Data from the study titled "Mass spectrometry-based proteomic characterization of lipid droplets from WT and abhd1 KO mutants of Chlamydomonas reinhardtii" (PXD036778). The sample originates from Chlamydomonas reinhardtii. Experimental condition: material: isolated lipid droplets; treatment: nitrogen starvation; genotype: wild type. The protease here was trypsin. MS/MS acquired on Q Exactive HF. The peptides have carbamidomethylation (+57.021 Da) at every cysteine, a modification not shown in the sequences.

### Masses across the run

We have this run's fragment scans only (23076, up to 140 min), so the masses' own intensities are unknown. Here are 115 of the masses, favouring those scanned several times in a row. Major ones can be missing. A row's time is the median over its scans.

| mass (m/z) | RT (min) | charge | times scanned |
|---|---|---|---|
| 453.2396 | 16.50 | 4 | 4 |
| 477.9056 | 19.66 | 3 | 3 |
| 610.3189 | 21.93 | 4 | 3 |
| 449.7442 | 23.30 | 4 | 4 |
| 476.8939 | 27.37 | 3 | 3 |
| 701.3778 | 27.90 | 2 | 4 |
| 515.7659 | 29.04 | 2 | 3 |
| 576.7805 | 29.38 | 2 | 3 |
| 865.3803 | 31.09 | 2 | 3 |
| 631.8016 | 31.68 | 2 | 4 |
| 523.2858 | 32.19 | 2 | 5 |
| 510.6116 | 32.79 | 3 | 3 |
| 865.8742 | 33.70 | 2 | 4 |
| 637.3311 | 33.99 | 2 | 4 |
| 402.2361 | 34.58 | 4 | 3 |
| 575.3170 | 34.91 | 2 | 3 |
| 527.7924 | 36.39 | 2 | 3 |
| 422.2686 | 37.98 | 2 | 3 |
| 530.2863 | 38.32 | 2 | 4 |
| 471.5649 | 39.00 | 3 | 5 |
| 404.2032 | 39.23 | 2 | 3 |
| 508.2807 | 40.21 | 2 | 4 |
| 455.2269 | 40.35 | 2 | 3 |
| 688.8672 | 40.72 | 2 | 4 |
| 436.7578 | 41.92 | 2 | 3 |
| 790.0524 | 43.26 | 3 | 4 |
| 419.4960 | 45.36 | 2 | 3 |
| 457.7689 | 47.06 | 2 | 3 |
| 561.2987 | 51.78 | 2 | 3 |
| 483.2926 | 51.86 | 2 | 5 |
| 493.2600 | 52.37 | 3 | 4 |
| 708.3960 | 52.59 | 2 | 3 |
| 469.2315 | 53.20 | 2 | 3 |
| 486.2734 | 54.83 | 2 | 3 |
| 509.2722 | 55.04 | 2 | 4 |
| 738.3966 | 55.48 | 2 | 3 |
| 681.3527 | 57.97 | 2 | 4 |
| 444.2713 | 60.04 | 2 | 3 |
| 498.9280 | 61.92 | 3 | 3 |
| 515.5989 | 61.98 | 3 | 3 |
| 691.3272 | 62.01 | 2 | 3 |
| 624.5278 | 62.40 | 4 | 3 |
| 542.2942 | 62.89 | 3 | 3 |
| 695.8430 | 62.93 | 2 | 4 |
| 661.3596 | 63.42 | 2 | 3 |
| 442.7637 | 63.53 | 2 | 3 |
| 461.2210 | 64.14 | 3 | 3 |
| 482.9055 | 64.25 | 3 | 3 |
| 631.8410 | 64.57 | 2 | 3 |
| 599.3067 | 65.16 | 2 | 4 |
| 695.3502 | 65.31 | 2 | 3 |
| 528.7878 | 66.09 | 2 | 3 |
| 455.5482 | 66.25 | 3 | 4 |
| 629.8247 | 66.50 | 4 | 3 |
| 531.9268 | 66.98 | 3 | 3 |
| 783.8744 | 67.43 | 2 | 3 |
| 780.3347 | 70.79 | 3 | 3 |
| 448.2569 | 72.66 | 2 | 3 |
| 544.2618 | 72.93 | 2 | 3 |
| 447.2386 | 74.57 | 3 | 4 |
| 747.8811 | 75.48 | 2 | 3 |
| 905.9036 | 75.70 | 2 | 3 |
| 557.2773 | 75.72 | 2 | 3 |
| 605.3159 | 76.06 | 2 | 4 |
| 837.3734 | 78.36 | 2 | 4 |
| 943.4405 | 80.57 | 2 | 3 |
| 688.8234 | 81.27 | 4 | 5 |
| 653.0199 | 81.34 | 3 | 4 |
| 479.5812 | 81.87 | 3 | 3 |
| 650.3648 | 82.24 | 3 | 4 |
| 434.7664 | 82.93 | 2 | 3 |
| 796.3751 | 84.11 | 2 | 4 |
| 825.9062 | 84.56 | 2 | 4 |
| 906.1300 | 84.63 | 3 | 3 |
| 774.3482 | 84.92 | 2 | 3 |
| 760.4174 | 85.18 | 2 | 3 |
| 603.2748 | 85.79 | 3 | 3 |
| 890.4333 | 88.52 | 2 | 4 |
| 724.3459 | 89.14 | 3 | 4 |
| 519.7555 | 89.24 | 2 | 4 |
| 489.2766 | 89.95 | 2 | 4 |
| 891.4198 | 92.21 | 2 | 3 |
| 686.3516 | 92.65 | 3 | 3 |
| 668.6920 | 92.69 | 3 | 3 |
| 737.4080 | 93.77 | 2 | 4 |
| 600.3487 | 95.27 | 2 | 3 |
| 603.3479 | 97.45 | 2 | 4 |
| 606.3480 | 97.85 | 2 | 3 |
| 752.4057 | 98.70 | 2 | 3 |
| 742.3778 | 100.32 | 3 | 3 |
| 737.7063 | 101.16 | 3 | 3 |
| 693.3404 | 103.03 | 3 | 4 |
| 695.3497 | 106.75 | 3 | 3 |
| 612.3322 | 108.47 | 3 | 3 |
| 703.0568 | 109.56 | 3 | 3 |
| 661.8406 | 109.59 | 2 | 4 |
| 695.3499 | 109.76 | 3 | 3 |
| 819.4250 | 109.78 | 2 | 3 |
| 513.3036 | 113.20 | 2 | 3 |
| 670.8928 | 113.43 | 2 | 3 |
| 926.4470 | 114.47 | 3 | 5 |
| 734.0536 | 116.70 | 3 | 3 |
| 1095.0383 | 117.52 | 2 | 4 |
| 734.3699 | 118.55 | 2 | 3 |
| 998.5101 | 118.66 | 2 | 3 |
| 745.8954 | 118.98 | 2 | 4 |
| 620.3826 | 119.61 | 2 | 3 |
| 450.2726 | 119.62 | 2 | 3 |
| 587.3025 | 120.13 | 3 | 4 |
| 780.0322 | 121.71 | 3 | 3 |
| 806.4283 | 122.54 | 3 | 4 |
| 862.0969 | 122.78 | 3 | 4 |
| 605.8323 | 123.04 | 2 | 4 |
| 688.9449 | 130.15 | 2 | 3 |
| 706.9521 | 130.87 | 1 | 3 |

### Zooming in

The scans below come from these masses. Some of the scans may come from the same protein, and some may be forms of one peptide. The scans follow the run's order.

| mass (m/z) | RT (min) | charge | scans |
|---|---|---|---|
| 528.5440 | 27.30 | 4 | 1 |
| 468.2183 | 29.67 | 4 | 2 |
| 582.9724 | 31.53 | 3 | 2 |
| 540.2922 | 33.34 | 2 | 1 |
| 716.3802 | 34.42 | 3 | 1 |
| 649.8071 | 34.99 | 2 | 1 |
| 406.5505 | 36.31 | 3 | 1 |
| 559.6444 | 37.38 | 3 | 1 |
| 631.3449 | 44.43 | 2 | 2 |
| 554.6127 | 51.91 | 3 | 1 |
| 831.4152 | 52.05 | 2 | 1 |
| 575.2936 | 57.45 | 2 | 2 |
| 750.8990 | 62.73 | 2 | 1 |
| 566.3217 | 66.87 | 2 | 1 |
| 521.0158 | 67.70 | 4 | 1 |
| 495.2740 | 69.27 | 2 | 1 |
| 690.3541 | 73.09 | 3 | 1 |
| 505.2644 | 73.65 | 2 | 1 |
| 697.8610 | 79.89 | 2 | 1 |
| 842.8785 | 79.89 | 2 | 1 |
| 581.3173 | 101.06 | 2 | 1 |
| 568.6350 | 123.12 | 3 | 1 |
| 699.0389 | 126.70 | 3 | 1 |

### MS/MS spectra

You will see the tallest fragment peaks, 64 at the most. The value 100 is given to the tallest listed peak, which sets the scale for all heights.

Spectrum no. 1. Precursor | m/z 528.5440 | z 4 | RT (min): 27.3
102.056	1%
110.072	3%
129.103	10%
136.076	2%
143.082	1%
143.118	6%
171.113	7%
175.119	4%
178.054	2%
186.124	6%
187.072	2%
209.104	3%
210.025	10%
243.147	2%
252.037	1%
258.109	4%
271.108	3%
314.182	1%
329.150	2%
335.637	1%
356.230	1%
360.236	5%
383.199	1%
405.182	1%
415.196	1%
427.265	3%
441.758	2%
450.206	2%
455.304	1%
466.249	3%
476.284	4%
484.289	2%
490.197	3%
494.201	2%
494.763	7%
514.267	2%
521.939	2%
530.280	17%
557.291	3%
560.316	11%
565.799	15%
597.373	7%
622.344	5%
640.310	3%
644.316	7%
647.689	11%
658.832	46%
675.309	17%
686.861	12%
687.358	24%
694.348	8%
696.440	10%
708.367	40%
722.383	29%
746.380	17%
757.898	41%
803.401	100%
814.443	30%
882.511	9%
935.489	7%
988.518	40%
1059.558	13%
Fragment matches: none made
Best match: unidentified

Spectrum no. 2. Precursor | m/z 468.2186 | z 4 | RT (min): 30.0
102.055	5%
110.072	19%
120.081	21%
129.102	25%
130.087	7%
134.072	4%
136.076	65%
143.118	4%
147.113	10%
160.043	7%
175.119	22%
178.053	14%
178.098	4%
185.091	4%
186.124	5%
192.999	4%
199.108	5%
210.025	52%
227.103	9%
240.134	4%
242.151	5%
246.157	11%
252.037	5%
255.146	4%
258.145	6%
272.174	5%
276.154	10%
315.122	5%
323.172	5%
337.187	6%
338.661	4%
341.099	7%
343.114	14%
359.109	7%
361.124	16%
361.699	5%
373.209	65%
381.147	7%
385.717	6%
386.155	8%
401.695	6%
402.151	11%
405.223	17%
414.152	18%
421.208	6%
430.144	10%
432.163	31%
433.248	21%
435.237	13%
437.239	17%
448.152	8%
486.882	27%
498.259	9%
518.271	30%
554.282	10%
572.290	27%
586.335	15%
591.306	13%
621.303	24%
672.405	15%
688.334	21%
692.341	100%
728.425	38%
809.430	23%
Fragment matches: none made
Best match: no reliable match

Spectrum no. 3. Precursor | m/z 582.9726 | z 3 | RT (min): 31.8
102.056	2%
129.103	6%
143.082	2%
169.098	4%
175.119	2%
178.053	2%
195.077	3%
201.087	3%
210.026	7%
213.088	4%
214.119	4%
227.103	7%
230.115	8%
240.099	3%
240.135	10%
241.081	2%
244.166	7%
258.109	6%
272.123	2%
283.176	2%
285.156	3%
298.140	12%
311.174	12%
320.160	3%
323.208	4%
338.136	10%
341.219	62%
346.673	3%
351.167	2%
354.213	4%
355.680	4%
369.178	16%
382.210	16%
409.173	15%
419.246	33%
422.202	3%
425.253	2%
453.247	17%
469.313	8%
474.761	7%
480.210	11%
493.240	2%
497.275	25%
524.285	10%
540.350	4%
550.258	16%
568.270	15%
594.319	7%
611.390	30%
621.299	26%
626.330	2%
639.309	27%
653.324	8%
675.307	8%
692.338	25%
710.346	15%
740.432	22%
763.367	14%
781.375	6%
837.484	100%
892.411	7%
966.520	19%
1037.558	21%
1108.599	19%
Fragment matches:
244.166  y2
341.219  y3
469.313  y4
540.350  y5
611.390  y6
740.432  y7
837.484  y8
419.246  y8++
966.520  y9
1037.558  y10
1108.599  y11
497.275  y16+++
258.109  b2
568.270  b6
639.309  b7
710.346  b8
781.375  b9
129.103  y1-H2O
323.208  y3-H2O
474.761  y9-H2O++
240.099  b2-H2O
241.081  b2-NH3
338.136  b3-NH3
409.173  b4-NH3
480.210  b5-NH3
550.258  b6-H2O
621.299  b7-H2O
692.338  b8-H2O
763.367  b9-H2O
892.411  b10-H2O
230.115  a2
143.082  int AA
169.098  int PA
201.087  int AE
214.119  int AAA
227.103  int EP
240.135  int PAA
272.123  int AAE
285.156  int AAAA
298.140  int EPA
311.174  int PAAA
369.178  int EPAA
382.210  int PAAAA
453.247  int PAAAAA
102.056  imm E
Best match: QEPAAAAAAEPEAAKPPK (99%)

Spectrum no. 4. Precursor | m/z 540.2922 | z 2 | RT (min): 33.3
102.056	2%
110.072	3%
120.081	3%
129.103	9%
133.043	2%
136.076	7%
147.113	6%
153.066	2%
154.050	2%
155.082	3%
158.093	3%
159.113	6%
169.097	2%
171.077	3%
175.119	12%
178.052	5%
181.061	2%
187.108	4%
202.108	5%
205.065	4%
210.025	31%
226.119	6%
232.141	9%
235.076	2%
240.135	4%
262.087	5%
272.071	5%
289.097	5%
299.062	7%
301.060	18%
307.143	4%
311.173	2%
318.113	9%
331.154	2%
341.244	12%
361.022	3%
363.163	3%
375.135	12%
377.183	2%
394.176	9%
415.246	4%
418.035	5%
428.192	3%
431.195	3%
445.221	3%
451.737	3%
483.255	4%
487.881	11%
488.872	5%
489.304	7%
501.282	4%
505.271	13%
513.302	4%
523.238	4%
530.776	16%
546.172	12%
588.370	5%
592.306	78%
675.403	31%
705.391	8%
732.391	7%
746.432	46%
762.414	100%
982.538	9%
Fragment matches:
147.113  y1
489.304  y5
588.370  y6
675.403  y7
746.432  y8
187.108  b2
129.103  y1-H2O
169.097  b2-H2O
159.113  a2
Best match: VSM[+15.9949]ASVGTALK (99%)

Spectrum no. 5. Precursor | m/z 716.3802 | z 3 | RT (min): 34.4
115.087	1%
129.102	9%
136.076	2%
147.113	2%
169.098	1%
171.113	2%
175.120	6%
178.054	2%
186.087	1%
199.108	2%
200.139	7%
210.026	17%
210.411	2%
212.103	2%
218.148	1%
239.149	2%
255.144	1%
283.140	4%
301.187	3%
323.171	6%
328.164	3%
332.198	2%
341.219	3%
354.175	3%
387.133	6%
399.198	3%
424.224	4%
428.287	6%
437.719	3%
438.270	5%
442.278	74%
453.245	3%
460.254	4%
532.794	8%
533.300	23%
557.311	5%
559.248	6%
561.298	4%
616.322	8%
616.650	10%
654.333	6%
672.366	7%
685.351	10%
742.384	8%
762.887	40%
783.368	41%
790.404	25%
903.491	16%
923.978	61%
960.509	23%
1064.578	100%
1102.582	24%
Fragment matches:
175.120  y1
442.278  y4
557.311  y5
685.351  y6
742.384  y7
1064.578  y10
532.794  y10++
762.887  y14++
923.978  y17++
616.322  y17+++
200.139  b2
301.187  b3
239.149  b5-H2O++
169.098  int PA
171.113  int AV
186.087  int GQ
199.108  int TP
323.171  int PPQ
136.076  imm Y
Best match: AKTPPQPAYEPPKGQDPAVR (90%)

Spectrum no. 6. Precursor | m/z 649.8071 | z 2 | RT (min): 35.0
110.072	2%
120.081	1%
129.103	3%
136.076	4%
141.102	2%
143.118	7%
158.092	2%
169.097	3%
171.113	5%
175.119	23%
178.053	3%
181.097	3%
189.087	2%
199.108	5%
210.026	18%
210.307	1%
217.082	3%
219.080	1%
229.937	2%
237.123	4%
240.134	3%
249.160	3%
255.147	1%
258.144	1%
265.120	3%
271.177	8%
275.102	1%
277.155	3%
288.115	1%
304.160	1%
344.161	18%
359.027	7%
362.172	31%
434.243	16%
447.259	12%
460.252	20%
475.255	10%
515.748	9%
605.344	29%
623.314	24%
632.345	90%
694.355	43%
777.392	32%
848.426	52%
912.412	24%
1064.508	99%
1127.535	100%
Fragment matches:
175.119  y1
304.160  y2
460.252  y4
623.314  y5
694.355  y6
171.113  b2
258.144  b3
158.092  y1-NH3
777.392  y7-CH4SO
848.426  y8-CH4SO
240.134  b3-H2O
143.118  a2
136.076  imm Y
Best match: AVSEAM[+15.9949]AYGVER (99%)

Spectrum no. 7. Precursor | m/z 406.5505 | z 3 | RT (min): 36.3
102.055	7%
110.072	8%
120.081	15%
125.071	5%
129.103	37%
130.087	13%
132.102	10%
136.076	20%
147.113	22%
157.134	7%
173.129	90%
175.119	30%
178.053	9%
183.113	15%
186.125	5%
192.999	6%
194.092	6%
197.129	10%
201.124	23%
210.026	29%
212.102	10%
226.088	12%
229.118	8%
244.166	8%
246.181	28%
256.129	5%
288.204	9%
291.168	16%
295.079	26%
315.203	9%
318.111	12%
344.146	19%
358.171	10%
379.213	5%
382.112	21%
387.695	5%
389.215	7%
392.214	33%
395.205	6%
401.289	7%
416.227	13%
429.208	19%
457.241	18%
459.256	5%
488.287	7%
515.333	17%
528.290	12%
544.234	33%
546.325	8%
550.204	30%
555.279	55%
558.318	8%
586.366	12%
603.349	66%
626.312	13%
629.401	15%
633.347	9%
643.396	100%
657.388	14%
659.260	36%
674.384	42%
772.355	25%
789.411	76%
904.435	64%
Fragment matches:
147.113  y1
246.181  y2
546.325  y5
603.349  y6
674.384  y7
789.411  y8
395.205  y8++
904.435  y9
201.124  b2
129.103  y1-H2O
130.087  y1-NH3
183.113  b2-H2O
173.129  a2
344.146  int LDD
358.171  int GGKD
Best match: SILDDAGGKDVK (99%)

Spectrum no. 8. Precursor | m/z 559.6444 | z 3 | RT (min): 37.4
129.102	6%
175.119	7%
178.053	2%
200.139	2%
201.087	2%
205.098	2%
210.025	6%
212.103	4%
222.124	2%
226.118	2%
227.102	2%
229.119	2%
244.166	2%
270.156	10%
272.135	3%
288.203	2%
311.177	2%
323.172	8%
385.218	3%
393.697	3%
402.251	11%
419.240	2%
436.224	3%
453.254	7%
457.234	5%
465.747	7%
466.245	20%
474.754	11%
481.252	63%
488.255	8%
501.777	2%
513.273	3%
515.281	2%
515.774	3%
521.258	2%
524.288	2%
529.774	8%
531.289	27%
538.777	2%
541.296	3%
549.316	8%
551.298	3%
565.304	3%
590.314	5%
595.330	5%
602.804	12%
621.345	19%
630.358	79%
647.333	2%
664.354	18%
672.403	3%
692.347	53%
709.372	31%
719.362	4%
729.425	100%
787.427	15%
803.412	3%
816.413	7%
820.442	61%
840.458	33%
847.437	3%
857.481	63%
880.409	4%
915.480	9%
Fragment matches:
175.119  y1
531.289  y4
630.358  y5
729.425  y6
857.481  y7
270.156  b2
481.252  b4
692.347  b6
820.442  b7
474.754  b8++
524.288  b9++
272.135  y2-NH3
385.218  y3-NH3
513.273  y4-H2O
840.458  y7-NH3
803.412  b7-NH3
465.747  b8-H2O++
466.245  b8-NH3++
515.281  b9-H2O++
515.774  b9-NH3++
565.304  b10-NH3++
453.254  a4
664.354  a6
212.103  int PN
229.119  int VE
Best match: [+42.0106]-ARPNPNKQVVELNR (99%)
Probably co-isolated: VIRHDPEQTAGITPETAEAAK (4+), giving y6 590.314, b5 621.345, y7 719.362, y8 816.413, b7 847.437

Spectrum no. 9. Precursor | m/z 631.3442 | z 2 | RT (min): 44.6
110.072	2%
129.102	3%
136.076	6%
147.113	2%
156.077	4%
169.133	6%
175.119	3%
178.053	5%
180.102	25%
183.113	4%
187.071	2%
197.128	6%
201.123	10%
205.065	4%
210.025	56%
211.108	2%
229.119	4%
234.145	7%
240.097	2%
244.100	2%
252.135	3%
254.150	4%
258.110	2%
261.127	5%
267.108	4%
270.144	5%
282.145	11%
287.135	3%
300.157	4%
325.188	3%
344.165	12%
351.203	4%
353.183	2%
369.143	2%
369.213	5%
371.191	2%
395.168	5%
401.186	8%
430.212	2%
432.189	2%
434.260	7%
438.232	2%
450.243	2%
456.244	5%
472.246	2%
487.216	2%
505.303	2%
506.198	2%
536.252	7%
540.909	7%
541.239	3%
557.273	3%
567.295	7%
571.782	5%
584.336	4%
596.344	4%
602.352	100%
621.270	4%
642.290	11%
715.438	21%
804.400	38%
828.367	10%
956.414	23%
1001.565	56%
Fragment matches:
147.113  y1
234.145  y2
434.260  y4
505.303  y5
602.352  y6
715.438  y7
1001.565  y10
261.127  b2
129.102  y1-H2O
584.336  y6-H2O
197.128  b2-CH4SO
254.150  b3-CH4SO
401.186  b4-H2O
596.344  b6-CH4SO
252.135  int PAT-H2O
270.144  int PAT
287.135  int GTQ
369.213  int PATV
456.244  int PATVS
Best match: LM[+15.9949]GTQLPATVSK (99%)

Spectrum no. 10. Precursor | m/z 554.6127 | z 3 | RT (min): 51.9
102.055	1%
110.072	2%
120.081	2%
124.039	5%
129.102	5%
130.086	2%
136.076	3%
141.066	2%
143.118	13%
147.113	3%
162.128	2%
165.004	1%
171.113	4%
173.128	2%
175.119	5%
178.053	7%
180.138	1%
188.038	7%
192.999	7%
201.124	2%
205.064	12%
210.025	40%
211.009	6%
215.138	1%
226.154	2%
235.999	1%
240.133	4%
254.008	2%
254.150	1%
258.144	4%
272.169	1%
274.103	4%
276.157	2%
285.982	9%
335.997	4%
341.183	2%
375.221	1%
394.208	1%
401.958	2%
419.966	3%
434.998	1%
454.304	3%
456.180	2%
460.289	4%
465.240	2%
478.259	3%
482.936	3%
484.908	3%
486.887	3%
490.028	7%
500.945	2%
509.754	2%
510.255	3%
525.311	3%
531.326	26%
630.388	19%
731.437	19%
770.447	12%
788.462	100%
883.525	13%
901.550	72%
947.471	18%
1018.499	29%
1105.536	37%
Fragment matches:
147.113  y1
276.157  y2
375.221  y3
947.471  y8
1018.499  y9
509.754  y9++
1105.536  y10
171.113  b2
129.102  y1-H2O
130.086  y1-NH3
258.144  y2-H2O
465.240  y8-H2O++
143.118  a2
274.103  int EGS
102.055  imm E
Best match: GLEGSLSADEAKEVEK (90%)
Probably co-isolated: GM[+15.9949]LGTVATIAR (2+), giving y1 175.119, b2 205.064, y4 460.289, y5 531.326, y6 630.388, y7 731.437, y8 788.462, y9 901.550

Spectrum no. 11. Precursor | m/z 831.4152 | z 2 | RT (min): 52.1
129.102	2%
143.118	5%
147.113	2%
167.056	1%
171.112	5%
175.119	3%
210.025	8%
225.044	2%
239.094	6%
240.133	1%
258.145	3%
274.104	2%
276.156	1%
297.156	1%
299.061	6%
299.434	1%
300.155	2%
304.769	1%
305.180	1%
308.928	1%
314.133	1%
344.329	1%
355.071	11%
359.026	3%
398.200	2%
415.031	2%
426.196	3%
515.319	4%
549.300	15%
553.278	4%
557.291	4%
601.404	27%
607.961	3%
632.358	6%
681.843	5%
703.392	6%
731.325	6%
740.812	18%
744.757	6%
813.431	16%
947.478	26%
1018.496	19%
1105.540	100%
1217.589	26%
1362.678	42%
Same neutral mass as scan 10, at another charge and at about the same time. The peaks in common include that scan's b2, y1, y2, y8, y9 and y10.
Fragment matches:
147.113  y1
276.156  y2
632.358  y5
703.392  y6
947.478  y8
1018.496  y9
1105.540  y10
553.278  y10++
1362.678  y13
681.843  y13++
171.112  b2
300.155  b3
557.291  b6
129.102  y1-H2O
258.145  y2-H2O
426.196  b5-H2O
143.118  a2
274.104  int EGS
Best match: GLEGSLSADEAKEVEK (99%)

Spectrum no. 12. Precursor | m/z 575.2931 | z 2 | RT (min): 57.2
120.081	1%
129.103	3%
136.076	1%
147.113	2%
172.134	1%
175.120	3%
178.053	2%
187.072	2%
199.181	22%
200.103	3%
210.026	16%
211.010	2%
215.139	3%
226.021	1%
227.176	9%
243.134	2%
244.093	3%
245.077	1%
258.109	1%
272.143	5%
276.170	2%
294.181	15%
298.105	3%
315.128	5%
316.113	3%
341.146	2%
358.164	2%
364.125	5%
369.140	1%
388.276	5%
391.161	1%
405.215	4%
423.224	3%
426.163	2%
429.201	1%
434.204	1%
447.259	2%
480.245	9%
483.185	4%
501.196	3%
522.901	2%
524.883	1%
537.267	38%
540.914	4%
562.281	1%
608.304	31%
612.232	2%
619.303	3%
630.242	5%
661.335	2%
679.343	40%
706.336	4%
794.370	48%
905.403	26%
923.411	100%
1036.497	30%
Fragment matches:
147.113  y1
294.181  y2
423.224  y3
480.245  y4
537.267  y5
608.304  y6
679.343  y7
794.370  y8
923.411  y9
1036.497  y10
227.176  b2
129.103  y1-H2O
276.170  y2-H2O
405.215  y3-H2O
661.335  y7-H2O
905.403  y9-H2O
199.181  a2
187.072  int DA
200.103  int AAG
215.139  int LE-CO
243.134  int LE
244.093  int GGE
245.077  int ED
258.109  int DAA
298.105  int EDA-H2O
315.128  int DAAG
316.113  int EDA
358.164  int LED
391.161  int GGEF
429.201  int LEDA
120.081  imm F
Best match: LLEDAAGGEFK (99%)

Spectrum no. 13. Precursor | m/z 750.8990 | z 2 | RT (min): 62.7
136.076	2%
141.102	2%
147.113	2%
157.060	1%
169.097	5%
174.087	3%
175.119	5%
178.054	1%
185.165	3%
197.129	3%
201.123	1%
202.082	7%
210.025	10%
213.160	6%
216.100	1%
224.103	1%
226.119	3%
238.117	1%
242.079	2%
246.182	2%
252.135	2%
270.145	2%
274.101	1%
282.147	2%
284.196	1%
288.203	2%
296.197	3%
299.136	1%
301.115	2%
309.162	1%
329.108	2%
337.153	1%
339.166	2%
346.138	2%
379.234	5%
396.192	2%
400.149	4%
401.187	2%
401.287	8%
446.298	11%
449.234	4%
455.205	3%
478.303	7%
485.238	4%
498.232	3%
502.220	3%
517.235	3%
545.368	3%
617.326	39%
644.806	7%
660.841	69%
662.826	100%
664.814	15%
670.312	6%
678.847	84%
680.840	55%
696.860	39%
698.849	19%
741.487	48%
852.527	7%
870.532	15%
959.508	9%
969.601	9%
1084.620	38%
Fragment matches:
147.113  y1
246.182  y2
446.298  y4
545.368  y5
741.487  y7
870.532  y8
969.601  y9
1084.620  y10
202.082  b2
346.138  b4
852.527  y8-H2O
242.079  b3-NH3
329.108  b4-NH3
400.149  b5-NH3
174.087  a2
216.100  int GSA
274.101  int SAD
296.197  int PVV
Best match: NSGSADVEPVVTVVK (99%)

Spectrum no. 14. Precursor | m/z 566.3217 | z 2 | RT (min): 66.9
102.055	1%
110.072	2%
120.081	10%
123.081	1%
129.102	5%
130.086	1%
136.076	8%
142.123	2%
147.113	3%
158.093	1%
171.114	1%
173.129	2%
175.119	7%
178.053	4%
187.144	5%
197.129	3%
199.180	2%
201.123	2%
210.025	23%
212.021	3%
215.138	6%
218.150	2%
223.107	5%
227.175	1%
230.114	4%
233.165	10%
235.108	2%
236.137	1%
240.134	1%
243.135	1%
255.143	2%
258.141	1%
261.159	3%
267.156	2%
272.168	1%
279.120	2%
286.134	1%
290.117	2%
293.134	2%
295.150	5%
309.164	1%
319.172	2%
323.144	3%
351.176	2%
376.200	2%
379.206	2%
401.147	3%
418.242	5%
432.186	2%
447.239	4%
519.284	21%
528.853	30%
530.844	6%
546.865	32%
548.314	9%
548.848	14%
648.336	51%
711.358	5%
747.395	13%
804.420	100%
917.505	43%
Fragment matches:
175.119  y1
319.172  y3
418.242  y4
519.284  y5
648.336  y6
747.395  y7
804.420  y8
917.505  y9
215.138  b2
158.093  y1-NH3
197.129  b2-H2O
187.144  a2
171.114  int LG
173.129  int TV-CO
201.123  int TV
102.055  imm E
Best match: LTLGVETVSGR (99%)

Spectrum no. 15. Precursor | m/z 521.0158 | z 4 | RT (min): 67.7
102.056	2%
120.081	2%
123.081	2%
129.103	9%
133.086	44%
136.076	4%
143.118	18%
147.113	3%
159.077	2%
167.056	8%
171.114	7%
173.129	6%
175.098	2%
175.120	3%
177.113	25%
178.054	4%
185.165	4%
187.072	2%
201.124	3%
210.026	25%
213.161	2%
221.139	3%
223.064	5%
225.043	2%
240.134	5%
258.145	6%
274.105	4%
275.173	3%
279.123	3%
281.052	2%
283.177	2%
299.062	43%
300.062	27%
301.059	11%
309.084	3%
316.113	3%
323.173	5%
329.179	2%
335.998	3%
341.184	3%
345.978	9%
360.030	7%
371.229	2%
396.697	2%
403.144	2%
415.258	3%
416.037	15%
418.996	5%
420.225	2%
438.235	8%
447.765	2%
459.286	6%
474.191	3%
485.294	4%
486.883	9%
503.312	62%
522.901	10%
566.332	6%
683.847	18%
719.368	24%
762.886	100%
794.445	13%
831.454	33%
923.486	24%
Compared with scan 10, the neutral mass is about 419.22 Da heavier. Recurring here: that scan's b2 and y1. Moved by the same mass, divided by the ion's charge: scan 10's y3 to 794.445 (y6 here), y9++ to 719.368 (y12++ here).
Fragment matches:
147.113  y1
275.173  y2
438.235  y3
566.332  y4
794.445  y6
923.486  y7
683.847  y11++
719.368  y12++
762.886  y13++
171.114  b2
129.103  y1-H2O
258.145  y2-NH3
420.225  y3-H2O
143.118  a2
274.105  int EGS
316.113  int ADE
102.056  imm E
136.076  imm Y
Best match: GLEGSLSADEAKEVEKYQK (99%)

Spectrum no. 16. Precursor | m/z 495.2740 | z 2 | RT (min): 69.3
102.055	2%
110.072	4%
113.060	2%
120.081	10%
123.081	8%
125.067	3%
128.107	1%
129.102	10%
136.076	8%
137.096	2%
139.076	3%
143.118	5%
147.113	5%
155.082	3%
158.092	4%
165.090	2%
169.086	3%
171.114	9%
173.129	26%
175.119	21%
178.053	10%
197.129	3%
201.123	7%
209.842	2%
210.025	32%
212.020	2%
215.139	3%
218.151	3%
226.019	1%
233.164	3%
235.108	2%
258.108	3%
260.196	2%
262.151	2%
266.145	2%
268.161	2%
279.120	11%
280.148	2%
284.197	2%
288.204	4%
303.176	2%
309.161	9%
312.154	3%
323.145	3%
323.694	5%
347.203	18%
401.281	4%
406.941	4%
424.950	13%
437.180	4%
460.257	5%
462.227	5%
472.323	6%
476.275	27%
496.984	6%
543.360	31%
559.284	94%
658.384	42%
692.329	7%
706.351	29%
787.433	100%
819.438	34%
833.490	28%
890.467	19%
Fragment matches:
175.119  y1
347.203  y3
462.227  y4
559.284  y5
280.148  y5++
706.351  y6
819.438  y7
890.467  y8
171.114  b2
284.197  b3
158.092  y1-NH3
143.118  a2
120.081  imm F
Best match: VALFPDATR (99%)

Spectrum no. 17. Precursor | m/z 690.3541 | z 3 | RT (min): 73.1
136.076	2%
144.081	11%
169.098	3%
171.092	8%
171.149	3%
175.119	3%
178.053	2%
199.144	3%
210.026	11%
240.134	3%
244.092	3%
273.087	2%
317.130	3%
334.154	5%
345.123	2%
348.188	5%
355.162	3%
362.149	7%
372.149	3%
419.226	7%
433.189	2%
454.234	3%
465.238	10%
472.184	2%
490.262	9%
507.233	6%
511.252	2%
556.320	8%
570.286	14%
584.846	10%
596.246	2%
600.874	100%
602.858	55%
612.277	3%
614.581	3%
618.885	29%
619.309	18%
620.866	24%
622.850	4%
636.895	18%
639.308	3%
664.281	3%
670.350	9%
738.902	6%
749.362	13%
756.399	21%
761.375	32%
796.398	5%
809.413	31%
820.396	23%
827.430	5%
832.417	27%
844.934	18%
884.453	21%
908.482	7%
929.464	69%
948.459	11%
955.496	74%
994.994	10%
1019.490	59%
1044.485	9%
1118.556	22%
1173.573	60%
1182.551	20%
Fragment matches:
348.188  y4
419.226  y5
490.262  y6
619.309  y7
761.375  y9
832.417  y10
929.464  y11
465.238  y11++
1044.485  y12
199.144  b2
570.286  b6
827.430  b9
809.413  b9-H2O
908.482  b10-H2O
171.149  a2
240.134  int PAA
355.162  int DPAA
372.149  int AGQD
511.252  int PAAAEA
Best match: VVAGQDVGTVVDPAAAEAAGGSK (99%)

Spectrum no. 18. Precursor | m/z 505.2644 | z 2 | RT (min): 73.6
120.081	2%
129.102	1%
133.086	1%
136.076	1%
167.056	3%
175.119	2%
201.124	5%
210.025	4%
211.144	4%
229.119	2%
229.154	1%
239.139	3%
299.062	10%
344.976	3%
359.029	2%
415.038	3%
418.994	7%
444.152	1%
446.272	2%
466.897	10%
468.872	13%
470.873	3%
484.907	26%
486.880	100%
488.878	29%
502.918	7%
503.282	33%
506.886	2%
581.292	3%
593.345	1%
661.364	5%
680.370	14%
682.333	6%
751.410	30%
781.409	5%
Fragment matches:
581.292  y5
682.333  y6
781.409  y7
229.119  b2
129.102  y1-H2O
201.124  a2
120.081  imm F
Best match: DLVTSFAEK (85%) / something else (15%)

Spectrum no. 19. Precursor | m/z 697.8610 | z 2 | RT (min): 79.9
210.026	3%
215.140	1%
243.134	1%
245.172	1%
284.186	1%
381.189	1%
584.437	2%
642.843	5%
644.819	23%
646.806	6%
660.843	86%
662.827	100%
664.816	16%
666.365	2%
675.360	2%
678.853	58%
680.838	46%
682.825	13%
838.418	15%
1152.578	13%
Fragment matches:
675.360  y5
838.418  y6
1152.578  y9
243.134  b2
215.140  a2
Best match: IENSLYQIQMR (90%)

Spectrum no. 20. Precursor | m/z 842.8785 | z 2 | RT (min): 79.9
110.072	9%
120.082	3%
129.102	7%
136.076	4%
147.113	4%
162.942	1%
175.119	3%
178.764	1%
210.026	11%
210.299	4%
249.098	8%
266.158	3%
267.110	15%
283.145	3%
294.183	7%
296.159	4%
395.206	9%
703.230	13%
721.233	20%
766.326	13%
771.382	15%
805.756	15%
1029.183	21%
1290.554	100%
Fragment matches:
147.113  y1
294.183  y2
1290.554  y10
267.110  b2
395.206  b3
129.102  y1-H2O
249.098  b2-H2O
721.233  int PDDDYD
110.072  imm H
120.082  imm F
136.076  imm Y
Best match: [+42.0106]-SHKPDDDYDYLFK (90%)

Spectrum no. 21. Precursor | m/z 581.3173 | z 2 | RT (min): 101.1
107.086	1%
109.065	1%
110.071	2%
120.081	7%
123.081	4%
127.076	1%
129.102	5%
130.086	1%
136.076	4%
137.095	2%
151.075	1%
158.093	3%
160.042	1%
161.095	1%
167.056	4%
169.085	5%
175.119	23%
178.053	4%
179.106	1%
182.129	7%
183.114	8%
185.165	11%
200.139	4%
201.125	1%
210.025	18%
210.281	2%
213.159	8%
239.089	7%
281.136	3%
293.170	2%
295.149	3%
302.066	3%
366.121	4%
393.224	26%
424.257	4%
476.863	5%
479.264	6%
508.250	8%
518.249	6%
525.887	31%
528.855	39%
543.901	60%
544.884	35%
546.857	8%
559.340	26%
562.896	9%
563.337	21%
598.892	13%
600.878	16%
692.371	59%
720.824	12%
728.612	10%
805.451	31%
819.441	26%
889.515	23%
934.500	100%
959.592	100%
Fragment matches:
175.119  y1
393.224  y3
508.250  y4
692.371  y6
805.451  y7
934.500  y8
158.093  y1-NH3
200.139  a2
120.081  imm F
Best match: QVEIALDFAR (99%)

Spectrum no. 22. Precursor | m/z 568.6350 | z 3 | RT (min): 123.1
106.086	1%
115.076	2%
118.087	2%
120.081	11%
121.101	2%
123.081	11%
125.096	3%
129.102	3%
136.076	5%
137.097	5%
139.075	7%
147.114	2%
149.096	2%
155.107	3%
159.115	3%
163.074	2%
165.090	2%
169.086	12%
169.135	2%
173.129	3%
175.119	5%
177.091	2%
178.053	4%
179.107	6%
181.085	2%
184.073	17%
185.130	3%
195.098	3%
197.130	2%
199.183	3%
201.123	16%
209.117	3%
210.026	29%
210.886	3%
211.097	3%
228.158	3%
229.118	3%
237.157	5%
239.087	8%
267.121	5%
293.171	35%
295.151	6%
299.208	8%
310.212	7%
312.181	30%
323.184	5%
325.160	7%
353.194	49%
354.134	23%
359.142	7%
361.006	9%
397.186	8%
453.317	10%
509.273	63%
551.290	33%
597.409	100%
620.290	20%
Fragment matches: none made
Best match: none found

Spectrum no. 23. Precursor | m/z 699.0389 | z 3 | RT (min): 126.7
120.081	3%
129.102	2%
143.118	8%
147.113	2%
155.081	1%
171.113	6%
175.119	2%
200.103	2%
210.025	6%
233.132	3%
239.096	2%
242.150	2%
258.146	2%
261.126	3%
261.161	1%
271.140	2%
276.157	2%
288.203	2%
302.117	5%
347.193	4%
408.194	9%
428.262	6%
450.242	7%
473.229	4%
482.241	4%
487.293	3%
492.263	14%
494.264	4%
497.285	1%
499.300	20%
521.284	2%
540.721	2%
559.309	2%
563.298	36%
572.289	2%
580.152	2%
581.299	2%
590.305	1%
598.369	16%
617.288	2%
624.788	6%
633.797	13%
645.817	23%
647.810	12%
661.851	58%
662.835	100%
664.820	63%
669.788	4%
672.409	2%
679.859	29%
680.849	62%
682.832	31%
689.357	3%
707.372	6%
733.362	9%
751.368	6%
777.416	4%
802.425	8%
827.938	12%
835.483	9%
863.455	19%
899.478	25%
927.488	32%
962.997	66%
Fragment matches:
147.113  y1
276.157  y2
347.193  y3
494.264  y4
581.299  y5
777.416  y14++
827.938  y15++
863.455  y16++
927.488  y18++
962.997  y19++
171.113  b2
242.150  b3
129.102  y1-H2O
258.146  y2-H2O
143.118  a2
200.103  int AGA
271.140  int AGAA
120.081  imm F
Best match: AVAGAATSSTIRDLVTSFAEK (99%)

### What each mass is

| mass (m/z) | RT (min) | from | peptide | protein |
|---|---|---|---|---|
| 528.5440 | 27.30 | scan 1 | unknown | - |
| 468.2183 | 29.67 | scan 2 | unknown | - |
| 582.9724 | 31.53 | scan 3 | QEPAAAAAAEPEAAKPPK | VOC domain-containing protein (A0A2K3DJD6) |
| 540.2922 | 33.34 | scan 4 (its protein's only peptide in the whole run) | VSM[+15.9949]ASVGTALK | Uncharacterized protein (A8IC56) (rests on one peptide) |
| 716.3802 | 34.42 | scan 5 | AKTPPQPAYEPPKGQDPAVR | Uncharacterized protein (A8ISB6) |
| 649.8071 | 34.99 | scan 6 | AVSEAM[+15.9949]AYGVER | Pyruvate kinase (A0A2K3DST4) |
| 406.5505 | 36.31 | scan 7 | SILDDAGGKDVK | Pyruvate kinase (A0A2K3DST4) |
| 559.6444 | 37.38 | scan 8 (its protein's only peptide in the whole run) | [+42.0106]-ARPNPNKQVVELNR | psbL (rests on one peptide) |
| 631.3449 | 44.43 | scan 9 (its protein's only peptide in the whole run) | LM[+15.9949]GTQLPATVSK | Uncharacterized protein (A8JH74) (rests on one peptide) |
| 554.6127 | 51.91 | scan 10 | GLEGSLSADEAKEVEK | Uncharacterized protein (A8JCE9) |
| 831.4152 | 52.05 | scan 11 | GLEGSLSADEAKEVEK | Uncharacterized protein (A8JCE9) |
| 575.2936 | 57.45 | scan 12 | LLEDAAGGEFK | Uncharacterized protein (A8JCE9) |
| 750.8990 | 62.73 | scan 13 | NSGSADVEPVVTVVK | Pyruvate kinase (A0A2K3DST4) |
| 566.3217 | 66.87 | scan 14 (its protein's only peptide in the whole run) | LTLGVETVSGR | Uncharacterized protein (A0A2K3DAN2) (rests on one peptide) |
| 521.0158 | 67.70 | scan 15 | GLEGSLSADEAKEVEKYQK | Uncharacterized protein (A8JCE9) |
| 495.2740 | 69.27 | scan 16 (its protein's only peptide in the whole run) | VALFPDATR | PDAT1 (rests on one peptide) |
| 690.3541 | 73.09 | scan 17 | VVAGQDVGTVVDPAAAEAAGGSK | glutamate-5-semialdehyde dehydrogenase (A0A2K3DVH9) |
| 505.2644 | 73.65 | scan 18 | DLVTSFAEK | Uncharacterized protein (A8JCE9) |
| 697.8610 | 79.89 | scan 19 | IENSLYQIQMR | Transmembrane 9 superfamily member (A8IIL1) |
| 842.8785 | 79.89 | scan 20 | [+42.0106]-SHKPDDDYDYLFK | YPTC6 |
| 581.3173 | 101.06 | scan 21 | QVEIALDFAR | Protein kinase domain-containing protein (A0A2K3DWW9) |
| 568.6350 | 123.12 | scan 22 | unknown | - |
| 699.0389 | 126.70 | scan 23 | AVAGAATSSTIRDLVTSFAEK | Uncharacterized protein (A8JCE9) |

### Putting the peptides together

- Scans 6, 7 and 13: 3 peptides of Pyruvate kinase (CHLRE_05g234700v5, A0A2K3DST4). These scans cover residues 653-667, 1480-1491 and 1712-1723 of its 2306 residues.
- Scans 10, 11, 12, 15, 18 and 23: 5 peptides of Uncharacterized protein (CHLRE_07g338050v5, A8JCE9). These scans cover residues 71-91 and 290-319 of its 366 residues.